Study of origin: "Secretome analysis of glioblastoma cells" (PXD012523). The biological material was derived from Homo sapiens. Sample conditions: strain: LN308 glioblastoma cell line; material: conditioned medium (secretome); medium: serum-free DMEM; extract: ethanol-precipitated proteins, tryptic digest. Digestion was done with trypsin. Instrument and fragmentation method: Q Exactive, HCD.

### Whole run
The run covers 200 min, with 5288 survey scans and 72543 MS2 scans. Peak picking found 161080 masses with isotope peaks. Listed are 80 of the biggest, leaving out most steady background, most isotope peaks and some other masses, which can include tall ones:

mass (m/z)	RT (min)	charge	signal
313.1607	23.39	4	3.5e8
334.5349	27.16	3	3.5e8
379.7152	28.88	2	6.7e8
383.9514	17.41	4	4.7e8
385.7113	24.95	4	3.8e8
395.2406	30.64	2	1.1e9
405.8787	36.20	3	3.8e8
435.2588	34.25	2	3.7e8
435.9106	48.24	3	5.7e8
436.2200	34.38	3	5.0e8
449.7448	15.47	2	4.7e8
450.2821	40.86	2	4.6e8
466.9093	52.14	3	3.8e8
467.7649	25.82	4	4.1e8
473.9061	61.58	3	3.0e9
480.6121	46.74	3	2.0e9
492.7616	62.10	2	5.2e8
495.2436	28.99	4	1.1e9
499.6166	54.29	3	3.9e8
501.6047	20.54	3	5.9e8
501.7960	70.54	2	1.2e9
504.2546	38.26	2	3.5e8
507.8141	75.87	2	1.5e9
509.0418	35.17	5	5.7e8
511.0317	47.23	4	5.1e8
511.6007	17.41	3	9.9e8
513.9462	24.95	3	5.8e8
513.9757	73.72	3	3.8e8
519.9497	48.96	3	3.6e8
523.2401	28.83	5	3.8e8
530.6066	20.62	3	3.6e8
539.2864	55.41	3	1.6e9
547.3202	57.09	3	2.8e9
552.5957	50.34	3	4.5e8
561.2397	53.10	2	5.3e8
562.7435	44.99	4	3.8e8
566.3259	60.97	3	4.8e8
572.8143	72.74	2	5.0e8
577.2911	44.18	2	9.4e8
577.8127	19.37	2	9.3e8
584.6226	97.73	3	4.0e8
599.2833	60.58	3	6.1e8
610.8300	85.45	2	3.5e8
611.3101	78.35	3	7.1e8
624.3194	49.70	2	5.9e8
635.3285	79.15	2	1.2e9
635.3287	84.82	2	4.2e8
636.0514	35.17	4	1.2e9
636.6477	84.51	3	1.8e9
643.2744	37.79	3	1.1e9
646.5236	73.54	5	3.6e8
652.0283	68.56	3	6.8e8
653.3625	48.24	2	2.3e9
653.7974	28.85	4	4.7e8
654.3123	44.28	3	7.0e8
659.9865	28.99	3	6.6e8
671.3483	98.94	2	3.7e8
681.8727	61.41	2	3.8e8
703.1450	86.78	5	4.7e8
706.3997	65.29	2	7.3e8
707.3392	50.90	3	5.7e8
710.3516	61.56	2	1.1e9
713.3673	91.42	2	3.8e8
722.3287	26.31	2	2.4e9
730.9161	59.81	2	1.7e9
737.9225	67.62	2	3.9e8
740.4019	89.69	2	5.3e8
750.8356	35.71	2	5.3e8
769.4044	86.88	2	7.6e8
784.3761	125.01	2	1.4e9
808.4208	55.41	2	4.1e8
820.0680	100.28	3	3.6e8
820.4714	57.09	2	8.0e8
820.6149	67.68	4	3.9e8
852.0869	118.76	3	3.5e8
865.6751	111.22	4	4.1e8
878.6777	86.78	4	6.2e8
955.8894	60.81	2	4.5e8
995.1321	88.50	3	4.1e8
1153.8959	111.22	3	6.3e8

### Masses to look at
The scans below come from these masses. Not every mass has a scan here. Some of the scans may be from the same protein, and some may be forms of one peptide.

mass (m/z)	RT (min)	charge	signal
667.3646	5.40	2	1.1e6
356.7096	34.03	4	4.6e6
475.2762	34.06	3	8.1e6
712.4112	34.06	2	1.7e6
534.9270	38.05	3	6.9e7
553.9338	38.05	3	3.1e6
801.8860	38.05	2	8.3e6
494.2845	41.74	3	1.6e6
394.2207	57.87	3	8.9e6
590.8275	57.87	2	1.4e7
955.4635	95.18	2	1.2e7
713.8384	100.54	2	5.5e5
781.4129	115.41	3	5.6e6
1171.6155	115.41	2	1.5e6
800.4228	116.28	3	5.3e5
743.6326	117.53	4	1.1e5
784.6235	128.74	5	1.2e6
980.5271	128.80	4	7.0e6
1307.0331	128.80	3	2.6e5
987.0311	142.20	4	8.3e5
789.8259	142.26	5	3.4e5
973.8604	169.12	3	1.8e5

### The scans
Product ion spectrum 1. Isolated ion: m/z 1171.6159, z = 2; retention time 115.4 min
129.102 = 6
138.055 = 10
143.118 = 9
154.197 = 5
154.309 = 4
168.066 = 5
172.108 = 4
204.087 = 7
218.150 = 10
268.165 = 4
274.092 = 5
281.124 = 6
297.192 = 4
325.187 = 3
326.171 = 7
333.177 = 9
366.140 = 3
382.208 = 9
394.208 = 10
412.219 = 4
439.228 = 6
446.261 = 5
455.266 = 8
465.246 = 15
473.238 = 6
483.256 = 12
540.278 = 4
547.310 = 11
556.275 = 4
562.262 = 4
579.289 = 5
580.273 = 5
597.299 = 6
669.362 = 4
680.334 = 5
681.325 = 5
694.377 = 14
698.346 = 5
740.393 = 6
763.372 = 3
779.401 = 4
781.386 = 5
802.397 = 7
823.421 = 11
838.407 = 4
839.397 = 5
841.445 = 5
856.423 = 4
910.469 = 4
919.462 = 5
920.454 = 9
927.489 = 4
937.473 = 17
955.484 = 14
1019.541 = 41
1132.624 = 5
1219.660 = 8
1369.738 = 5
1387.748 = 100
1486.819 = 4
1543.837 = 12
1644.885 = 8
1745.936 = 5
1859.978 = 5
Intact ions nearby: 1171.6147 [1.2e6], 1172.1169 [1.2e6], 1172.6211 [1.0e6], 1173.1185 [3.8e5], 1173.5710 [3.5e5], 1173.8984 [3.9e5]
Call: ASGPGLNTTGVPASLPVEFTIDAK (0.99)
From: Filamin-A (FLNA, P21333)
Explained peaks: 129.102 is y1-H2O+, 218.150 is y2+, 268.165 is internal PGL, 325.187 is internal GPGL, 326.171 is internal PVE, 333.177 is y3+, 382.208 is internal PGLN, 446.261 is y4+, 465.246 is b6-H2O+, 473.238 is internal PVEF, 483.256 is b6+, 547.310 is y5+, 579.289 is b7-H2O+, 580.273 is b7-NH3+, 597.299 is b7+, 680.334 is b8-H2O+, 681.325 is b8-NH3+, 694.377 is y6+, 698.346 is b8+, 781.386 is b9-H2O+, 823.421 is y7+, 838.407 is b10-H2O+, 839.397 is b10-NH3+, 856.423 is b10+, 927.489 is a11+, 937.473 is b11-H2O+, 955.484 is b11+, 1019.541 is y9+, 1132.624 is y10+, 1219.660 is y11+, 1369.738 is y13-H2O+, 1387.748 is y13+, 1486.819 is y14+, 1543.837 is y15+, 1644.885 is y16+, 1745.936 is y17+, 1859.978 is y18+

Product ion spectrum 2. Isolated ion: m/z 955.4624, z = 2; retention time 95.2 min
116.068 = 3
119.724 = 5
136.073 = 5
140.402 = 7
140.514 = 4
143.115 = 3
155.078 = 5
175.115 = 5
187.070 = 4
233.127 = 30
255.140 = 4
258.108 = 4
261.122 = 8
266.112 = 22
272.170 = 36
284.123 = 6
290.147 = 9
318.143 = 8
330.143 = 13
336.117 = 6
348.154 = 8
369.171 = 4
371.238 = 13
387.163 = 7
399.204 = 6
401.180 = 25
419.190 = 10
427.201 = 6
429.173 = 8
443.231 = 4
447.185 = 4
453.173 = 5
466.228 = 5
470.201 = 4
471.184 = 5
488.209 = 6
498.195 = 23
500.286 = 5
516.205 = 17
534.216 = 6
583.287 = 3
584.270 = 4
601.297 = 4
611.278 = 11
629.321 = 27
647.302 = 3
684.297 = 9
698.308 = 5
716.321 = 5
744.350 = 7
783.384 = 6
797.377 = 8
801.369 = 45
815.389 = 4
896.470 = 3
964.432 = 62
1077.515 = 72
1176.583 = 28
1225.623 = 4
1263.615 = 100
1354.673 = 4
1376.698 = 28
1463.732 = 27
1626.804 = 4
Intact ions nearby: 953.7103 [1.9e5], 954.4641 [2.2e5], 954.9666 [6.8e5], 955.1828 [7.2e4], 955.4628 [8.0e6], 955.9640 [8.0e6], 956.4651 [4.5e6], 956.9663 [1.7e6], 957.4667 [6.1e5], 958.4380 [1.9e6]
Call: EGPYSISVLYGDEEVPR (0.99)
From: Filamin-A (FLNA, P21333)
Explained peaks: 136.073 is imm Y, 175.115 is y1+, 187.070 is b2+, 233.127 is internal PY-CO, 261.122 is internal PY, 266.112 is b3-H2O+, 272.170 is y2+, 284.123 is b3+, 318.143 is internal GPY, 330.143 is internal PYS-H2O, 336.117 is internal YGD, 348.154 is internal PYS, 371.238 is y3+, 419.190 is a4+, 429.173 is b4-H2O+, 447.185 is b4+, 516.205 is b5-H2O+, 534.216 is b5+, 629.321 is y5+, 647.302 is b6+, 716.321 is b7-H2O+, 744.350 is y6+, 801.369 is y7+, 815.389 is b8-H2O+, 964.432 is y8+, 1077.515 is y9+, 1176.583 is y10+, 1263.615 is y11+, 1376.698 is y12+, 1463.732 is y13+, 1626.804 is y14+

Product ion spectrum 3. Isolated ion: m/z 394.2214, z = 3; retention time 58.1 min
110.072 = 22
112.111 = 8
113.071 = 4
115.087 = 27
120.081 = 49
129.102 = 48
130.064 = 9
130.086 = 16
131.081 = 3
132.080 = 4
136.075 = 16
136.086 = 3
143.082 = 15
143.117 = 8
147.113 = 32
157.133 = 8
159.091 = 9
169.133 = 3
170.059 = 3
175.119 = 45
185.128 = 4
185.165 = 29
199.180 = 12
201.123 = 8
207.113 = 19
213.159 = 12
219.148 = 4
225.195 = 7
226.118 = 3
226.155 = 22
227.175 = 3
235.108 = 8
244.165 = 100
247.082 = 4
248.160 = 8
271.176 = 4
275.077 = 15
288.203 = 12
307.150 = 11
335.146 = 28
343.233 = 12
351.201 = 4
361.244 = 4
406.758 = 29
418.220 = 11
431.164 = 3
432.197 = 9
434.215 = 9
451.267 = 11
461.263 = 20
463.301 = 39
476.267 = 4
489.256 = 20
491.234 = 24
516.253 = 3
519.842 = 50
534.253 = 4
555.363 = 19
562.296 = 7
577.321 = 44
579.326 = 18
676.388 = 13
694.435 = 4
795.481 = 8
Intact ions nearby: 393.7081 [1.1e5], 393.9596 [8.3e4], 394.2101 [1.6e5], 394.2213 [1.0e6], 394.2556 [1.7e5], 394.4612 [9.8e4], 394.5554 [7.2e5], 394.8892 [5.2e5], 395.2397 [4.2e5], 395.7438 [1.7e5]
Call: (+26)-NGHVGISFVPK (0.80)
From: Filamin-A (FLNA, P21333), if the peptide is right
Explained peaks: 110.072 is imm H, 113.071 is a1+, 120.081 is imm F, 129.102 is y1-H2O+, 130.086 is y1-NH3+, 147.113 is y1+, 226.155 is y2-H2O+, 244.165 is y2+, 307.150 is a3+, 335.146 is b3+, 343.233 is y3+, 434.215 is b4+, 491.234 is b5+

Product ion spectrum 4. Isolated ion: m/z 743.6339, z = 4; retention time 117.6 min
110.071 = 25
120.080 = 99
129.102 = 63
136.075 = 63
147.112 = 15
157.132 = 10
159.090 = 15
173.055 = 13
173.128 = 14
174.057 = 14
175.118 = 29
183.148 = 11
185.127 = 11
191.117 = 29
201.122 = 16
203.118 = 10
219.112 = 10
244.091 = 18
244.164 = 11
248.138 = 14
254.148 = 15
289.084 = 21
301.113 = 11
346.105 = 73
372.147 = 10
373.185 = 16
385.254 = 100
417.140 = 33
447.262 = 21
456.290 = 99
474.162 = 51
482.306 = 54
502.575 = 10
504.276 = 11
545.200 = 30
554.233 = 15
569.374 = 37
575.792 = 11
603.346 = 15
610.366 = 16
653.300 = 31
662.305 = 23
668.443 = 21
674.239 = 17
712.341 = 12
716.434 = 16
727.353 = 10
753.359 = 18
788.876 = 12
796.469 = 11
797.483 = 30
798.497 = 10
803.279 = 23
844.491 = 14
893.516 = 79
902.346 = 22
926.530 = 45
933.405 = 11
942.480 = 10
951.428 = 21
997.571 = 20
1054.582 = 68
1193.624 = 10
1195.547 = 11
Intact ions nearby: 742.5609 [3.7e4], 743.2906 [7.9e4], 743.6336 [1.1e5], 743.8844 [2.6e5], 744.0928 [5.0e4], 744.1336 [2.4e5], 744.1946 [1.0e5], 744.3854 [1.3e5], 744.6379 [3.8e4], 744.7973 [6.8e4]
Call: (+26)-FGGEHVPNSPFQVTALAGDQPSVQPPLR (0.35)
From: Filamin-A (FLNA, P21333), if the peptide is right
Explained peaks: 110.071 is imm H, 120.080 is imm F, 175.118 is y1+, 203.118 is a2+, 244.091 is internal GGE, 301.113 is internal GDQ, 372.147 is internal AGDQ, 373.185 is internal PFQ, 385.254 is y3+, 447.262 is y8++, 482.306 is y4+, 554.233 is b5+, 610.366 is y5+, 653.300 is b6+, 662.305 is b12++, 753.359 is b14-H2O++, 788.876 is b15-H2O++, 796.469 is y7+, 893.516 is y8+, 951.428 is b9+, 1193.624 is y11+, 1195.547 is b11+

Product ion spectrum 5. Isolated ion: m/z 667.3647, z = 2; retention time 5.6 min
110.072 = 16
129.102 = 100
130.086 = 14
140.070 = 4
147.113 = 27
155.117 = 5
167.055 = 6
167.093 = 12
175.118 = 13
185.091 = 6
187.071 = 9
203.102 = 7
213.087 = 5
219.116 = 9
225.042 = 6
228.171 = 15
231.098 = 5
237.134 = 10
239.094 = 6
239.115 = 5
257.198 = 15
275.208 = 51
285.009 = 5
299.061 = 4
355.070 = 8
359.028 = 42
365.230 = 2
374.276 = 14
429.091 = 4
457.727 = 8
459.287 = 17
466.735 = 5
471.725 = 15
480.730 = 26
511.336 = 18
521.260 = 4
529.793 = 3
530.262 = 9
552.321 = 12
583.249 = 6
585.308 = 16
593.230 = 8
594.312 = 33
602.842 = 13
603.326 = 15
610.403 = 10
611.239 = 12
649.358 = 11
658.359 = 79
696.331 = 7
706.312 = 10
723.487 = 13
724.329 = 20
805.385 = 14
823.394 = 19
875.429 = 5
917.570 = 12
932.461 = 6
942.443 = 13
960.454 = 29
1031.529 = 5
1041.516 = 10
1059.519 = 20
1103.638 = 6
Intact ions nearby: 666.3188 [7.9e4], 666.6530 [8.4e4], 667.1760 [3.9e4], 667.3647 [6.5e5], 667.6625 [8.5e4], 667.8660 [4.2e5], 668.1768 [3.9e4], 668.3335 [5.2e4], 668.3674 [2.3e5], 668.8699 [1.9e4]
Call: ETGEH(cam)LVHVKK (0.75)
From: Filamin-A (FLNA, P21333), if the peptide is right
Explained peaks: 110.072 is imm H, 129.102 is y1-H2O+, 130.086 is y1-NH3+, 147.113 is y1+, 187.071 is internal GE, 203.102 is a2+, 213.087 is b2-H2O+, 228.171 is internal VK, 231.098 is b2+, 237.134 is internal VH, 257.198 is y2-H2O+, 275.208 is y2+, 365.230 is internal HVK, 374.276 is y3+, 459.287 is y7++, 471.725 is b8-H2O++, 480.730 is b8++, 511.336 is y4+, 521.260 is b9-H2O++, 530.262 is b9++, 552.321 is y9++, 583.249 is a5+, 585.308 is b10-H2O++, 593.230 is b5-H2O+, 594.312 is b10++, 602.842 is y10++, 610.403 is y5+, 611.239 is b5+, 658.359 is parent-H2O++, 696.331 is a6+, 706.312 is b6-H2O+, 723.487 is y6+, 724.329 is b6+, 805.385 is b7-H2O+, 823.394 is b7+, 917.570 is y7+, 932.461 is a8+, 942.443 is b8-H2O+, 960.454 is b8+, 1031.529 is a9+, 1041.516 is b9-H2O+, 1059.519 is b9+, 1103.638 is y9+

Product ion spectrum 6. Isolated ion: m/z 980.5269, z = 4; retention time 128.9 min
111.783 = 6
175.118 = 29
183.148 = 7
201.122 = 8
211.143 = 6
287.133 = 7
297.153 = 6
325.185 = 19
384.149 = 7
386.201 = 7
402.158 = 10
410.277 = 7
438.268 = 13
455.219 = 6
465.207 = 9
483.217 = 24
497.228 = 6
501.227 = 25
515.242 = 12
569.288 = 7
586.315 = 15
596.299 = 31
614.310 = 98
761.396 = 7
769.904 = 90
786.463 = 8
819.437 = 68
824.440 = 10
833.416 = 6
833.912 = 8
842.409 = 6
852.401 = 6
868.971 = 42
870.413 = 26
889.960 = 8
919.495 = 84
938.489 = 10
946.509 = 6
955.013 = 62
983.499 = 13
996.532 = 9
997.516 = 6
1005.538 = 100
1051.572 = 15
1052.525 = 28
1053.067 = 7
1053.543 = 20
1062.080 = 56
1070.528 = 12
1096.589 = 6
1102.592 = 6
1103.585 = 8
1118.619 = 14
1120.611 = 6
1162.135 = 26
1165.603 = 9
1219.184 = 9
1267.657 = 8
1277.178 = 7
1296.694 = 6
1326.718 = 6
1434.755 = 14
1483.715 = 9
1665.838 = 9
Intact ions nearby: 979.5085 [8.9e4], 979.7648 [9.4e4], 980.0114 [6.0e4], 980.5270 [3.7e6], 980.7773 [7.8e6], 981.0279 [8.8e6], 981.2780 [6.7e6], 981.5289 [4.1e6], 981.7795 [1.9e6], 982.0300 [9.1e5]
Call: VGSAADIPINISETDLSLLTATVVPPSGREEPC(cam)LLKR (0.99)
From: Filamin-A (FLNA, P21333)
Explained peaks: 175.118 is y1+, 183.148 is internal IP-CO, 201.122 is internal IS, 211.143 is internal IP, 287.133 is internal GSAA, 297.153 is b4-H2O+, 325.185 is internal PIN, 386.201 is b5+, 438.268 is internal IPIN, 483.217 is b6-H2O+, 501.227 is b6+, 586.315 is a7+, 596.299 is b7-H2O+, 614.310 is b7+, 761.396 is y13-NH3++, 769.904 is y13++, 786.463 is y6+, 819.437 is y14++, 824.440 is b9+, 868.971 is y15++, 919.495 is y16++, 938.489 is b10+, 946.509 is y17-NH3++, 955.013 is y17++, 996.532 is y18-H2O++, 1005.538 is y18++, 1051.572 is b11+, 1053.067 is y19-H2O++, 1062.080 is y19++, 1102.592 is y30+++, 1118.619 is y20++, 1162.135 is y21++, 1326.718 is y24++, 1434.755 is y26++, 1483.715 is b15+

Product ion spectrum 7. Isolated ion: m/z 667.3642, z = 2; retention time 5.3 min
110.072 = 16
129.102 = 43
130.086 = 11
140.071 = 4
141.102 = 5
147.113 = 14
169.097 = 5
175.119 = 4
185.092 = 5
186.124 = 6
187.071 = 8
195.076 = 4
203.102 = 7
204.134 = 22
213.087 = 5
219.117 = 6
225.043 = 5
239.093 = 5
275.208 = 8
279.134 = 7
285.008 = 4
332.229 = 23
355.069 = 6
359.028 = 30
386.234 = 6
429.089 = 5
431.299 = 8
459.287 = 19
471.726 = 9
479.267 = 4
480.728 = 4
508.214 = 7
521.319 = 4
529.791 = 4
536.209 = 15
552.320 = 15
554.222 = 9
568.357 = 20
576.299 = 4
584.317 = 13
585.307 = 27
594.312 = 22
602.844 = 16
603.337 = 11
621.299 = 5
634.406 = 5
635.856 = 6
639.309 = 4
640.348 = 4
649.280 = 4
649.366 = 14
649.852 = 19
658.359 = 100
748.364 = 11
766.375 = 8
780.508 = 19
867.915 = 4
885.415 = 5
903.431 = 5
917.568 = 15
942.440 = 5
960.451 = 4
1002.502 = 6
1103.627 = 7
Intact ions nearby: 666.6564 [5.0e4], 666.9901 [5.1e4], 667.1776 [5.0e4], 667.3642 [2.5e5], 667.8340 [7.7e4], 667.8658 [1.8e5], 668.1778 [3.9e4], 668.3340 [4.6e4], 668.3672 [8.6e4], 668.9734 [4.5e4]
Call: ETGEHLVHVK(cam)K (0.70)
From: Filamin-A (FLNA, P21333), if the peptide is right
Explained peaks: 110.072 is imm H, 129.102 is y1-H2O+, 130.086 is y1-NH3+, 147.113 is y1+, 187.071 is internal GE, 203.102 is a2+, 213.087 is b2-H2O+, 332.229 is y2+, 431.299 is y3+, 459.287 is y7++, 521.319 is internal VHVK(cam), 536.209 is b5-H2O+, 552.320 is y9++, 554.222 is b5+, 568.357 is y4+, 585.307 is b10-H2O++, 594.312 is b10++, 602.844 is y10++, 658.359 is parent-H2O++, 748.364 is b7-H2O+, 766.375 is b7+, 780.508 is y6+, 885.415 is b8-H2O+, 903.431 is b8+, 917.568 is y7+, 1002.502 is b9+, 1103.627 is y9+

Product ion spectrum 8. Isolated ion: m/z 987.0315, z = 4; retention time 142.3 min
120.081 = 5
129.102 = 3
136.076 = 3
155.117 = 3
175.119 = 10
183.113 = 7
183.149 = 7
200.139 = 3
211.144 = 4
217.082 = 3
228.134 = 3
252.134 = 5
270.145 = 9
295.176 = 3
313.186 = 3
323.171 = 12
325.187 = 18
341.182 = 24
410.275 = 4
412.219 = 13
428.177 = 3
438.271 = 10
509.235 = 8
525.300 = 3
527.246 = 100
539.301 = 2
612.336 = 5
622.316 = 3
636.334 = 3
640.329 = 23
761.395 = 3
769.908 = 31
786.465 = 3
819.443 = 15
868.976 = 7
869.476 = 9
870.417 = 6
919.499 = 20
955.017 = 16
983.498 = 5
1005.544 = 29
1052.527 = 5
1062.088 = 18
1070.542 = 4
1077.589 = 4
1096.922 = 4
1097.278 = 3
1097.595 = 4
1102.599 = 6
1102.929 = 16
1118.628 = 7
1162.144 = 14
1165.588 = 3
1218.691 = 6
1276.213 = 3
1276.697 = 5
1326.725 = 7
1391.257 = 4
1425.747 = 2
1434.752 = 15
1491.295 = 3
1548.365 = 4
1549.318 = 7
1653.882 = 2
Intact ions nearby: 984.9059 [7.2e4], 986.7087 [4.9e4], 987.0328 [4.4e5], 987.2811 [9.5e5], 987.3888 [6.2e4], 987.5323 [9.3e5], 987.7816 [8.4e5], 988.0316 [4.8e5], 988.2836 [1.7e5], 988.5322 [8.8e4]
Against scan 6, this peptide measures about 26.02 Da heavier. Shared peaks include scan 6's y17++, y18++, y19++, y20++, y21++, y24++, y26++ and y30+++. Moved by the same mass: scan 6's b5+ to 412.219, b6+ to 527.246, b7+ to 640.329, b11+ to 1077.589.
Call: (+26)-VGSAADIPINISETDLSLLTATVVPPSGREEPC(cam)LLKR (0.90)
From: Filamin-A (FLNA, P21333)
Explained peaks: 155.117 is a2+, 175.119 is y1+, 183.113 is b2+, 183.149 is internal IP-CO, 200.139 is y3-NH3++, 211.144 is internal IP, 217.082 is internal SE, 228.134 is internal IN, 252.134 is b3-H2O+, 270.145 is b3+, 313.186 is a4+, 323.171 is b4-H2O+, 325.187 is internal PIN, 341.182 is b4+, 412.219 is b5+, 438.271 is internal IPIN, 509.235 is b6-H2O+, 525.300 is internal PINIS, 527.246 is b6+, 612.336 is a7+, 622.316 is b7-H2O+, 640.329 is b7+, 761.395 is y13-NH3++, 769.908 is y13++, 786.465 is y6+, 819.443 is y14++, 868.976 is y15++, 869.476 is y15++ isotope, 919.499 is y16++, 955.017 is y17++, 1005.544 is y18++, 1062.088 is y19++, 1077.589 is b11+, 1102.599 is y30+++, 1102.929 is y30+++ isotope, 1118.628 is y20++, 1162.144 is y21++, 1218.691 is y22++, 1326.725 is y24++, 1425.747 is y26-H2O++, 1434.752 is y26++, 1491.295 is y27++

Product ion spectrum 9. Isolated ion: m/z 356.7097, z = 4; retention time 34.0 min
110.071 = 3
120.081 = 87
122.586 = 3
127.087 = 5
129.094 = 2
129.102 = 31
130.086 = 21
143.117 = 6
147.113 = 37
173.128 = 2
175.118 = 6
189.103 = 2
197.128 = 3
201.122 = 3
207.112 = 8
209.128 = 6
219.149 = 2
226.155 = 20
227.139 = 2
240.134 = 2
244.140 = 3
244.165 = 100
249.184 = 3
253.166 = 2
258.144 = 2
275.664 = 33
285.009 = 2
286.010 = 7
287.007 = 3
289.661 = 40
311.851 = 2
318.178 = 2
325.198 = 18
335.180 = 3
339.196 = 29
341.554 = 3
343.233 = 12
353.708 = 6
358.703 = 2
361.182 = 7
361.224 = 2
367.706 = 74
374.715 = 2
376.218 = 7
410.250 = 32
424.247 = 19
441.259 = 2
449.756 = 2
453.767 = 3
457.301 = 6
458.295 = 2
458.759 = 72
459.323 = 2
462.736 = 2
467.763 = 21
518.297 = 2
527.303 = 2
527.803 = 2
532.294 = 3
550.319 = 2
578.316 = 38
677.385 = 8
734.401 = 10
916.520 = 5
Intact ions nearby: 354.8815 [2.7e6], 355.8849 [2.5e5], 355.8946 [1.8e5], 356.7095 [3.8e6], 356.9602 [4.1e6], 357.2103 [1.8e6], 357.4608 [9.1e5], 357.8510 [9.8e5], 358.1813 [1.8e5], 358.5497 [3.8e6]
Call: LRNGHVGISFVPK (0.99)
From: Filamin-A (FLNA, P21333)
Explained peaks: 110.071 is imm H, 120.081 is imm F, 122.586 is y2++, 127.087 is b2-NH3++, 129.102 is y1-H2O+, 130.086 is y1-NH3+, 147.113 is y1+, 173.128 is internal IS-CO, 197.128 is internal VP, 201.122 is internal IS, 226.155 is y2-H2O+, 227.139 is y2-NH3+, 240.134 is internal GIS-H2O, 244.165 is y2+, 253.166 is b2-NH3+, 258.144 is internal GIS, 289.661 is b5++, 339.196 is b6++, 343.233 is y3+, 358.703 is b7-H2O++, 367.706 is b7++, 424.247 is b8++, 441.259 is b4+, 458.759 is b9-H2O++, 467.763 is b9++, 532.294 is b10-H2O++, 550.319 is a5+, 578.316 is b5+, 677.385 is b6+, 734.401 is b7+, 916.520 is b9-H2O+

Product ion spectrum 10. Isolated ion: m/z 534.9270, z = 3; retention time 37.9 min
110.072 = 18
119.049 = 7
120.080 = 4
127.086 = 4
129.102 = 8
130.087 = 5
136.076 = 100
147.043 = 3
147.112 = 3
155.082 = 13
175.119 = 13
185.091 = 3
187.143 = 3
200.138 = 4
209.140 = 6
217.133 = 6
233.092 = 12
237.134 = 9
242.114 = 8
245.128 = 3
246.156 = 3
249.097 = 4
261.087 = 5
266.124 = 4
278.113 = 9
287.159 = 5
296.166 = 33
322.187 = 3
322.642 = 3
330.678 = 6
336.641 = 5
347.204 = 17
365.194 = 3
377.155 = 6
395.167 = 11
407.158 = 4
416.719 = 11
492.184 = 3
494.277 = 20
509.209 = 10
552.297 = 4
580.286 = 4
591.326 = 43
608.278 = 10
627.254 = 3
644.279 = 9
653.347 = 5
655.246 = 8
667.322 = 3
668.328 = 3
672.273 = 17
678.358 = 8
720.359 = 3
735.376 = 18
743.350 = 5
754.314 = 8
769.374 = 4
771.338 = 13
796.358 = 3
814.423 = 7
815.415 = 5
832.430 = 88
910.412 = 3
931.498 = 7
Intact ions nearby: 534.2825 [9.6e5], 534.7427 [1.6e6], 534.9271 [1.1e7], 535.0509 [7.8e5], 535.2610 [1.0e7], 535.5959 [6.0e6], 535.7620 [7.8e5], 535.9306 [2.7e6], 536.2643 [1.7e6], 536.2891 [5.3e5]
Call: YNEQHVPGSPFTAR (0.99)
From: Filamin-A (FLNA, P21333)
Explained peaks: 110.072 is imm H, 120.080 is imm F, 127.086 is internal PG-CO, 136.076 is imm Y, 155.082 is internal PG, 175.119 is y1+, 185.091 is internal SP, 209.140 is internal HV-CO, 217.133 is internal PF-CO, 237.134 is internal HV, 242.114 is internal PGS, 245.128 is internal PF, 246.156 is y2+, 261.087 is b2-NH3+, 266.124 is internal QH, 278.113 is b2+, 287.159 is y5-H2O++, 296.166 is y5++, 330.678 is y6-H2O++, 336.641 is b5++, 347.204 is y3+, 365.194 is internal QHV, 377.155 is internal EQH-H2O, 395.167 is internal EQH, 407.158 is b3+, 416.719 is y8++, 494.277 is y4+, 509.209 is internal NEQH, 591.326 is y5+, 644.279 is a5+, 655.246 is b5-NH3+, 672.273 is b5+, 678.358 is y6+, 720.359 is y13++, 735.376 is y7+, 743.350 is a6+, 754.314 is b6-NH3+, 771.338 is b6+, 814.423 is y8-H2O+, 832.430 is y8+, 931.498 is y9+

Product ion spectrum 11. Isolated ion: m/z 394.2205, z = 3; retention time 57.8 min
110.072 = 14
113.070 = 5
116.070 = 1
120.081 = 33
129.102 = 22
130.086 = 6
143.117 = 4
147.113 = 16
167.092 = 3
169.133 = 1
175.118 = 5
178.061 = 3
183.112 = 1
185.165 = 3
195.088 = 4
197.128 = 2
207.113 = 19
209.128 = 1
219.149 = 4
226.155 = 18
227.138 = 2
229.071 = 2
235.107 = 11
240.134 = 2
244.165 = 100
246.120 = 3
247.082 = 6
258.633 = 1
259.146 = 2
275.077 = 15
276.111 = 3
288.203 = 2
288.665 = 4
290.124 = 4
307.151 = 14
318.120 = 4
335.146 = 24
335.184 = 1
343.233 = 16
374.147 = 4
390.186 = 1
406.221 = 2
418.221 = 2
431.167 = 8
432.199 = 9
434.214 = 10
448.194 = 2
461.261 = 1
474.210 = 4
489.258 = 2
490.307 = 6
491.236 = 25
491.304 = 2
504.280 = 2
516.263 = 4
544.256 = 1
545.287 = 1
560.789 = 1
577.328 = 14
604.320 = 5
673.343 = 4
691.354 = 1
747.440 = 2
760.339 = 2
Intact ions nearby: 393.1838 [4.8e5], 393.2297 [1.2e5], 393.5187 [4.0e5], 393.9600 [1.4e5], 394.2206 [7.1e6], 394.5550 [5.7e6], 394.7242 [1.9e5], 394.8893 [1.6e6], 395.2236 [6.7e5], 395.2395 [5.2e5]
Against scan 9, the neutral mass is about 243.17 Da lighter. The peaks in common include scan 9's y1+, y2+ and y3+. Moved by the same mass, divided by the ion's charge: that scan's b5+ to 335.146 (b3+ here), b6+ to 434.214 (b4+ here), b7+ to 491.236 (b5+ here), b7++ to 246.120 (b5++ here).
Call: (+26)-NGHVGISFVPK (0.90)
From: Filamin-A (FLNA, P21333)
Explained peaks: 110.072 is imm H, 113.070 is a1+, 120.081 is imm F, 129.102 is y1-H2O+, 130.086 is y1-NH3+, 147.113 is y1+, 167.092 is internal GH-CO, 169.133 is internal VP-CO, 195.088 is internal GH, 197.128 is internal VP, 207.113 is internal SF-CO, 226.155 is y2-H2O+, 227.138 is y2-NH3+, 235.107 is internal SF, 244.165 is y2+, 246.120 is b5++, 307.151 is a3+, 318.120 is b3-NH3+, 335.146 is b3+, 343.233 is y3+, 406.221 is a4+, 434.214 is b4+, 474.210 is b5-NH3+, 491.236 is b5+, 604.320 is b6+, 673.343 is b7-H2O+, 691.354 is b7+, 747.440 is y7+

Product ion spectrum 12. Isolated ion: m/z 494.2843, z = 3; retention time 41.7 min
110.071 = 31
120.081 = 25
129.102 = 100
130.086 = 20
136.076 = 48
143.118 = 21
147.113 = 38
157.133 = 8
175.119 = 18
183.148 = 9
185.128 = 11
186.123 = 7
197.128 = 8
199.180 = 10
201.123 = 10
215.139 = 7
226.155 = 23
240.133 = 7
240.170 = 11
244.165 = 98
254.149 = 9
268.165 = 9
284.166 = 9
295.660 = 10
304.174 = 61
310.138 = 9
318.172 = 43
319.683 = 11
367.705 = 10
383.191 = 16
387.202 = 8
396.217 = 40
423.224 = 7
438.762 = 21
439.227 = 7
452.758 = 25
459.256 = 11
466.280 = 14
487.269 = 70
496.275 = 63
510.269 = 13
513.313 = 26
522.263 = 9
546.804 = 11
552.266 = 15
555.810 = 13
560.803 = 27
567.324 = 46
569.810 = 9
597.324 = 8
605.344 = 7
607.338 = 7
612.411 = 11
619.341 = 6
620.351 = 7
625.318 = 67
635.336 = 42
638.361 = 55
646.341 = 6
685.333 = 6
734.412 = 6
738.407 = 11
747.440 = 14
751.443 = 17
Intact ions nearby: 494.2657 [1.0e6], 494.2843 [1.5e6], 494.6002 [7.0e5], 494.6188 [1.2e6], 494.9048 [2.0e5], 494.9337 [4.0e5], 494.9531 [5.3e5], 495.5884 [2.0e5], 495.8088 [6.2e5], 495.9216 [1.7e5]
Call: LRNGH(cam)VGISFVPK (0.45); else (cam)-LRNGHVGISFVPK (0.25)
Localization is not certain.
From: Filamin-A (FLNA, P21333), if the peptide is right
Explained peaks (top candidate): 110.071 is imm H, 120.081 is imm F, 129.102 is y1-H2O+, 130.086 is y1-NH3+, 147.113 is y1+, 197.128 is internal VP, 201.123 is internal IS, 226.155 is y2-H2O+, 244.165 is y2+, 318.172 is b5++, 367.705 is b6++, 396.217 is b7++, 452.758 is b8++, 487.269 is b9-H2O++, 496.275 is b9++, 560.803 is b10-H2O++, 569.810 is b10++, 597.324 is y11-H2O++, 607.338 is a5+, 619.341 is b11++, 635.336 is b5+, 734.412 is b6+, 747.440 is y7+

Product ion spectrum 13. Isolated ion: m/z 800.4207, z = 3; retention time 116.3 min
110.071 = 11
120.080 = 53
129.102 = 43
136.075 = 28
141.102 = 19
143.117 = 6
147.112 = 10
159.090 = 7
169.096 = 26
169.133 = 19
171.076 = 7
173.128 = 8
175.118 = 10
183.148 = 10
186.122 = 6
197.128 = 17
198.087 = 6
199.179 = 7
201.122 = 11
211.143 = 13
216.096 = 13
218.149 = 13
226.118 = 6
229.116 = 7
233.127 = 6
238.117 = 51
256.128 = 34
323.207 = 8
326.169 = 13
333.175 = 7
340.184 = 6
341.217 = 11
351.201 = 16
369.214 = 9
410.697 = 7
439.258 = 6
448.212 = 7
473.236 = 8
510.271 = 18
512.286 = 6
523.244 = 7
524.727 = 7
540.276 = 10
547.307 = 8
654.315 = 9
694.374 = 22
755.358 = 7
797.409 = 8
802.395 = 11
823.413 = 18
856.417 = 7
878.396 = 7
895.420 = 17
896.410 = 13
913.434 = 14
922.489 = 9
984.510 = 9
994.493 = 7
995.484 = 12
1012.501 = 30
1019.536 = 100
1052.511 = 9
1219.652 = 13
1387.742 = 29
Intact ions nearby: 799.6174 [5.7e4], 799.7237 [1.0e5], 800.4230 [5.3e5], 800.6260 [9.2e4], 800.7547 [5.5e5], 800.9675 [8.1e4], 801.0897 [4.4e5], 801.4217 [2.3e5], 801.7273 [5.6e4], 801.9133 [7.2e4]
Call: (cam)-ASGPGLNTTGVPASLPVEFTIDAK (0.50)
From: Filamin-A (FLNA, P21333), if the peptide is right
Explained peaks: 120.080 is imm F, 129.102 is y1-H2O+, 141.102 is internal PA-CO, 147.112 is y1+, 169.096 is internal PA, 169.133 is internal VP-CO, 183.148 is internal LP-CO, 197.128 is internal VP, 198.087 is b2-H2O+, 201.122 is y2-NH3+, 211.143 is internal LP, 216.096 is b2+, 218.149 is y2+, 229.116 is internal VE, 238.117 is internal PAS-H2O, 256.128 is internal PAS, 326.169 is internal PVE, 333.175 is y3+, 369.214 is internal PASL, 473.236 is internal PVEF, 510.271 is y9++, 540.276 is b6+, 547.307 is y5+, 654.315 is b7+, 694.374 is y6+, 755.358 is b8+, 823.413 is y7+, 856.417 is b9+, 895.420 is b10-H2O+, 896.410 is b10-NH3+, 913.434 is b10+, 922.489 is y8+, 984.510 is a11+, 994.493 is b11-H2O+, 995.484 is b11-NH3+, 1012.501 is b11+, 1019.536 is y9+, 1219.652 is y11+, 1387.742 is y13+

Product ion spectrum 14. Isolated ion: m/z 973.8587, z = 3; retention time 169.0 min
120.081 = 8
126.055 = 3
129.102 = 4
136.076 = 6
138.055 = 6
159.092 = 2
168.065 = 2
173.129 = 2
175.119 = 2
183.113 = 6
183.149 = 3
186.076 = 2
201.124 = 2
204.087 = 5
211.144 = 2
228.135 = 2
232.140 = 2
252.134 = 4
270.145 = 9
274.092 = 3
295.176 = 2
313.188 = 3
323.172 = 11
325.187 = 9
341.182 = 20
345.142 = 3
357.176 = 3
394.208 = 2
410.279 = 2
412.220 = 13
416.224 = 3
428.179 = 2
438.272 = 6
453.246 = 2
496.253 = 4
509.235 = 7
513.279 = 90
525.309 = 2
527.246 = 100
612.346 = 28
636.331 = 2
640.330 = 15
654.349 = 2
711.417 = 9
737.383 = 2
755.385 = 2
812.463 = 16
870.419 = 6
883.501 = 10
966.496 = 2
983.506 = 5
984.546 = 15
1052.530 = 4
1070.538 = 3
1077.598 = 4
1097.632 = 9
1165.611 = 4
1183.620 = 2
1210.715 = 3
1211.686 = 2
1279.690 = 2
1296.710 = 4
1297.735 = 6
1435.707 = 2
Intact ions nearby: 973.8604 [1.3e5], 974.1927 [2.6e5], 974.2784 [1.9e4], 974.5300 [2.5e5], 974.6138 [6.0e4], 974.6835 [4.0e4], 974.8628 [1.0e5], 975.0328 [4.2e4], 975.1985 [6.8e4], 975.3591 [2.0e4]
Relative to scan 8, this peptide measures about 1025.54 Da lighter. Recurring here: that scan's b2+, b3+, b4+, b5+, b6+, b7+, b11+ and y1+.
Call: (+26)-VGSAADIPINISETDLSLLTATVVPPSGR (0.90)
From: Filamin-A (FLNA, P21333)
Explained peaks: 173.129 is internal IS-CO, 175.119 is y1+, 183.113 is b2+, 183.149 is internal IP-CO, 201.124 is internal IS, 211.144 is internal IP, 228.135 is internal IN, 232.140 is y2+, 252.134 is b3-H2O+, 270.145 is b3+, 313.188 is a4+, 323.172 is b4-H2O+, 325.187 is internal PIN, 341.182 is b4+, 345.142 is internal SAAD, 394.208 is b5-H2O+, 412.220 is b5+, 416.224 is y4+, 438.272 is internal IPIN, 496.253 is y5-NH3+, 509.235 is b6-H2O+, 513.279 is y5+, 527.246 is b6+, 612.346 is y6+, 640.330 is b7+, 654.349 is internal PINISE, 711.417 is y7+, 737.383 is b8+, 812.463 is y8+, 883.501 is y9+, 984.546 is y10+, 1077.598 is b11+, 1097.632 is y11+, 1210.715 is y12+

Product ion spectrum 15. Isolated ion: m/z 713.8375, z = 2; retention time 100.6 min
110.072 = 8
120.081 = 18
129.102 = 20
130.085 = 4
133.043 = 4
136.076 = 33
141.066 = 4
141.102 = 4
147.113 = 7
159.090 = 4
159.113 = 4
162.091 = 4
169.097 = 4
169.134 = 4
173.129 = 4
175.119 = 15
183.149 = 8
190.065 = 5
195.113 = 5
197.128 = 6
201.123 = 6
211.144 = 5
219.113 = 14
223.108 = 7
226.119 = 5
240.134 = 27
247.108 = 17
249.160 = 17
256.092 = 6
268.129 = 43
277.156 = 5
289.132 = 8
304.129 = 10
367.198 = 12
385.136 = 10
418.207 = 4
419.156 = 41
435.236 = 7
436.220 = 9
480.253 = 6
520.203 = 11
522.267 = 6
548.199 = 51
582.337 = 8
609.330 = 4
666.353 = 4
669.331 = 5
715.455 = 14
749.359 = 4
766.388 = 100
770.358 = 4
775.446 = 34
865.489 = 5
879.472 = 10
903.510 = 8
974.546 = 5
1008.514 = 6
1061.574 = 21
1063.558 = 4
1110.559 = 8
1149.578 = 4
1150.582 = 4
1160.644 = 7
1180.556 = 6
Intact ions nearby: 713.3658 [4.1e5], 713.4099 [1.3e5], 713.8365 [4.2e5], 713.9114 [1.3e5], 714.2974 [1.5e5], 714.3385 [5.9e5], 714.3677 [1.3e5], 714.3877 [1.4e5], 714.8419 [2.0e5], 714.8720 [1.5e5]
Call: (+26)-YGGDEIPFSPYR (0.90)
From: Filamin-A (FLNA, P21333)
Explained peaks: 120.081 is imm F, 136.076 is imm Y, 162.091 is a1+, 175.119 is y1+, 183.149 is internal IP-CO, 211.144 is internal IP, 219.113 is a2+, 247.108 is b2+, 304.129 is b3+, 418.207 is y3-NH3+, 419.156 is b4+, 435.236 is y3+, 520.203 is a5+, 522.267 is y4+, 548.199 is b5+, 669.331 is y5+, 749.359 is y6-NH3+, 766.388 is y6+, 879.472 is y7+, 1008.514 is y8+, 1180.556 is y10+

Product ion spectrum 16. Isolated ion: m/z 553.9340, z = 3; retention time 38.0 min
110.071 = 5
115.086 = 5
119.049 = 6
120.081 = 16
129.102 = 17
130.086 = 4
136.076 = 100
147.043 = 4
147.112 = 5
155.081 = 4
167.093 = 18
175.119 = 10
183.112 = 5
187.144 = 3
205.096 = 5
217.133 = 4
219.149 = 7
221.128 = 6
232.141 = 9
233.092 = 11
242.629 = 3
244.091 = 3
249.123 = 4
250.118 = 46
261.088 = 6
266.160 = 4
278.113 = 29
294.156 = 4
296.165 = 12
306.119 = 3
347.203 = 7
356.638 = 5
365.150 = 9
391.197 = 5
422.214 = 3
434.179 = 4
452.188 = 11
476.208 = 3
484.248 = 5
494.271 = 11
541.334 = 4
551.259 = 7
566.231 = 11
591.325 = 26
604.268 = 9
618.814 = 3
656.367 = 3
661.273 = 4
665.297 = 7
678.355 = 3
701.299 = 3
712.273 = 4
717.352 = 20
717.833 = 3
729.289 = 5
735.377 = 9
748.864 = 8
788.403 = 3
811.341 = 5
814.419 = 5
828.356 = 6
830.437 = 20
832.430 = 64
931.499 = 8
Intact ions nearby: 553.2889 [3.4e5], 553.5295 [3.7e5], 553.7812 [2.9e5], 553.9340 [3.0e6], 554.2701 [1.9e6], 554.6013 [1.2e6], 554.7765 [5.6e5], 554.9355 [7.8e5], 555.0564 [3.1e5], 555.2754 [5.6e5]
Compared with scan 10, the neutral mass is about 57.02 Da heavier. The peaks in common include that scan's y3+, y4+, y5+, y5++, y6+, y7+, y8+ and y9+. Shifted by that mass, divided by the ion's charge: scan 10's b5+ to 729.289, b5++ to 365.150, b6+ to 828.356, y13++ to 748.864.
Call: YNEQH(cam)VPGSPFTAR (0.65); else YNE(cam)QHVPGSPFTAR (0.05)
Localization is not certain.
From: Filamin-A (FLNA, P21333), if the peptide is right
Explained peaks (top candidate): 110.071 is imm H, 120.081 is imm F, 136.076 is imm Y, 155.081 is internal PG, 175.119 is y1+, 221.128 is internal FT-CO, 244.091 is internal NE, 249.123 is internal FT, 250.118 is a2+, 261.088 is b2-NH3+, 266.160 is internal H(cam)V-CO, 278.113 is b2+, 294.156 is internal H(cam)V, 296.165 is y5++, 347.203 is y3+, 356.638 is b5-NH3++, 365.150 is b5++, 422.214 is internal QH(cam)V, 434.179 is internal EQH(cam)-H2O, 452.188 is internal EQH(cam), 494.271 is y4+, 551.259 is internal EQH(cam)V, 566.231 is internal NEQH(cam), 591.325 is y5+, 618.814 is y11-NH3++, 678.355 is y6+, 701.299 is a5+, 712.273 is b5-NH3+, 729.289 is b5+, 735.377 is y7+, 748.864 is y13++, 811.341 is b6-NH3+, 814.419 is y8-H2O+, 828.356 is b6+, 832.430 is y8+, 931.499 is y9+

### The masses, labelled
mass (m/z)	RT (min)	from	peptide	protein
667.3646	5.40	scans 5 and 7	ETGEH(cam)LVHVKK (uncertain)	FLNA, if the peptide is right
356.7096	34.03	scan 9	LRNGHVGISFVPK	FLNA
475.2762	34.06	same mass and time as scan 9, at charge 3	LRNGHVGISFVPK	FLNA
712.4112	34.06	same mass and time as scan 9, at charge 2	LRNGHVGISFVPK	FLNA
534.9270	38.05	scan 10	YNEQHVPGSPFTAR	FLNA
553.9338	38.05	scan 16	YNEQH(cam)VPGSPFTAR (uncertain)	FLNA, if the peptide is right
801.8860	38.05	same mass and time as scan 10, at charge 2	YNEQHVPGSPFTAR	FLNA
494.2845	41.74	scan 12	LRNGH(cam)VGISFVPK (only a guess)	FLNA, if the peptide is right
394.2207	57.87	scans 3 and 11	(+26)-NGHVGISFVPK	FLNA
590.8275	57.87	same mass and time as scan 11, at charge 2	(+26)-NGHVGISFVPK	FLNA
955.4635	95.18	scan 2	EGPYSISVLYGDEEVPR	FLNA
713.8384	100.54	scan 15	(+26)-YGGDEIPFSPYR	FLNA
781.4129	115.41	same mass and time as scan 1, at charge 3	ASGPGLNTTGVPASLPVEFTIDAK	FLNA
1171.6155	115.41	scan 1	ASGPGLNTTGVPASLPVEFTIDAK	FLNA
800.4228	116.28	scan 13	(cam)-ASGPGLNTTGVPASLPVEFTIDAK (only a guess)	FLNA, if the peptide is right
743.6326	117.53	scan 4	(+26)-FGGEHVPNSPFQVTALAGDQPSVQPPLR (only a guess)	FLNA, if the peptide is right
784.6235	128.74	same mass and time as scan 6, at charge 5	VGSAADIPINISETDLSLLTATVVPPSGREEPC(cam)LLKR	FLNA
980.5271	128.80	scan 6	VGSAADIPINISETDLSLLTATVVPPSGREEPC(cam)LLKR	FLNA
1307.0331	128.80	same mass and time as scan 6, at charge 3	VGSAADIPINISETDLSLLTATVVPPSGREEPC(cam)LLKR	FLNA
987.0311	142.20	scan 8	(+26)-VGSAADIPINISETDLSLLTATVVPPSGREEPC(cam)LLKR	FLNA
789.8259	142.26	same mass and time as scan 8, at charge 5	(+26)-VGSAADIPINISETDLSLLTATVVPPSGREEPC(cam)LLKR	FLNA
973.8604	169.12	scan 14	(+26)-VGSAADIPINISETDLSLLTATVVPPSGR	FLNA

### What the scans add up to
- Scans 1, 2, 6, 8, 9, 10, 11, 14 and 15: 8 peptides of Filamin-A (FLNA, P21333). These scans cover residues 1516-1532, 1550-1573, 1622-1633, 1938-1951 and 1965-2014 of its 2647 residues. Scans 3, 4, 5, 7, 12, 13 and 16 may belong here too.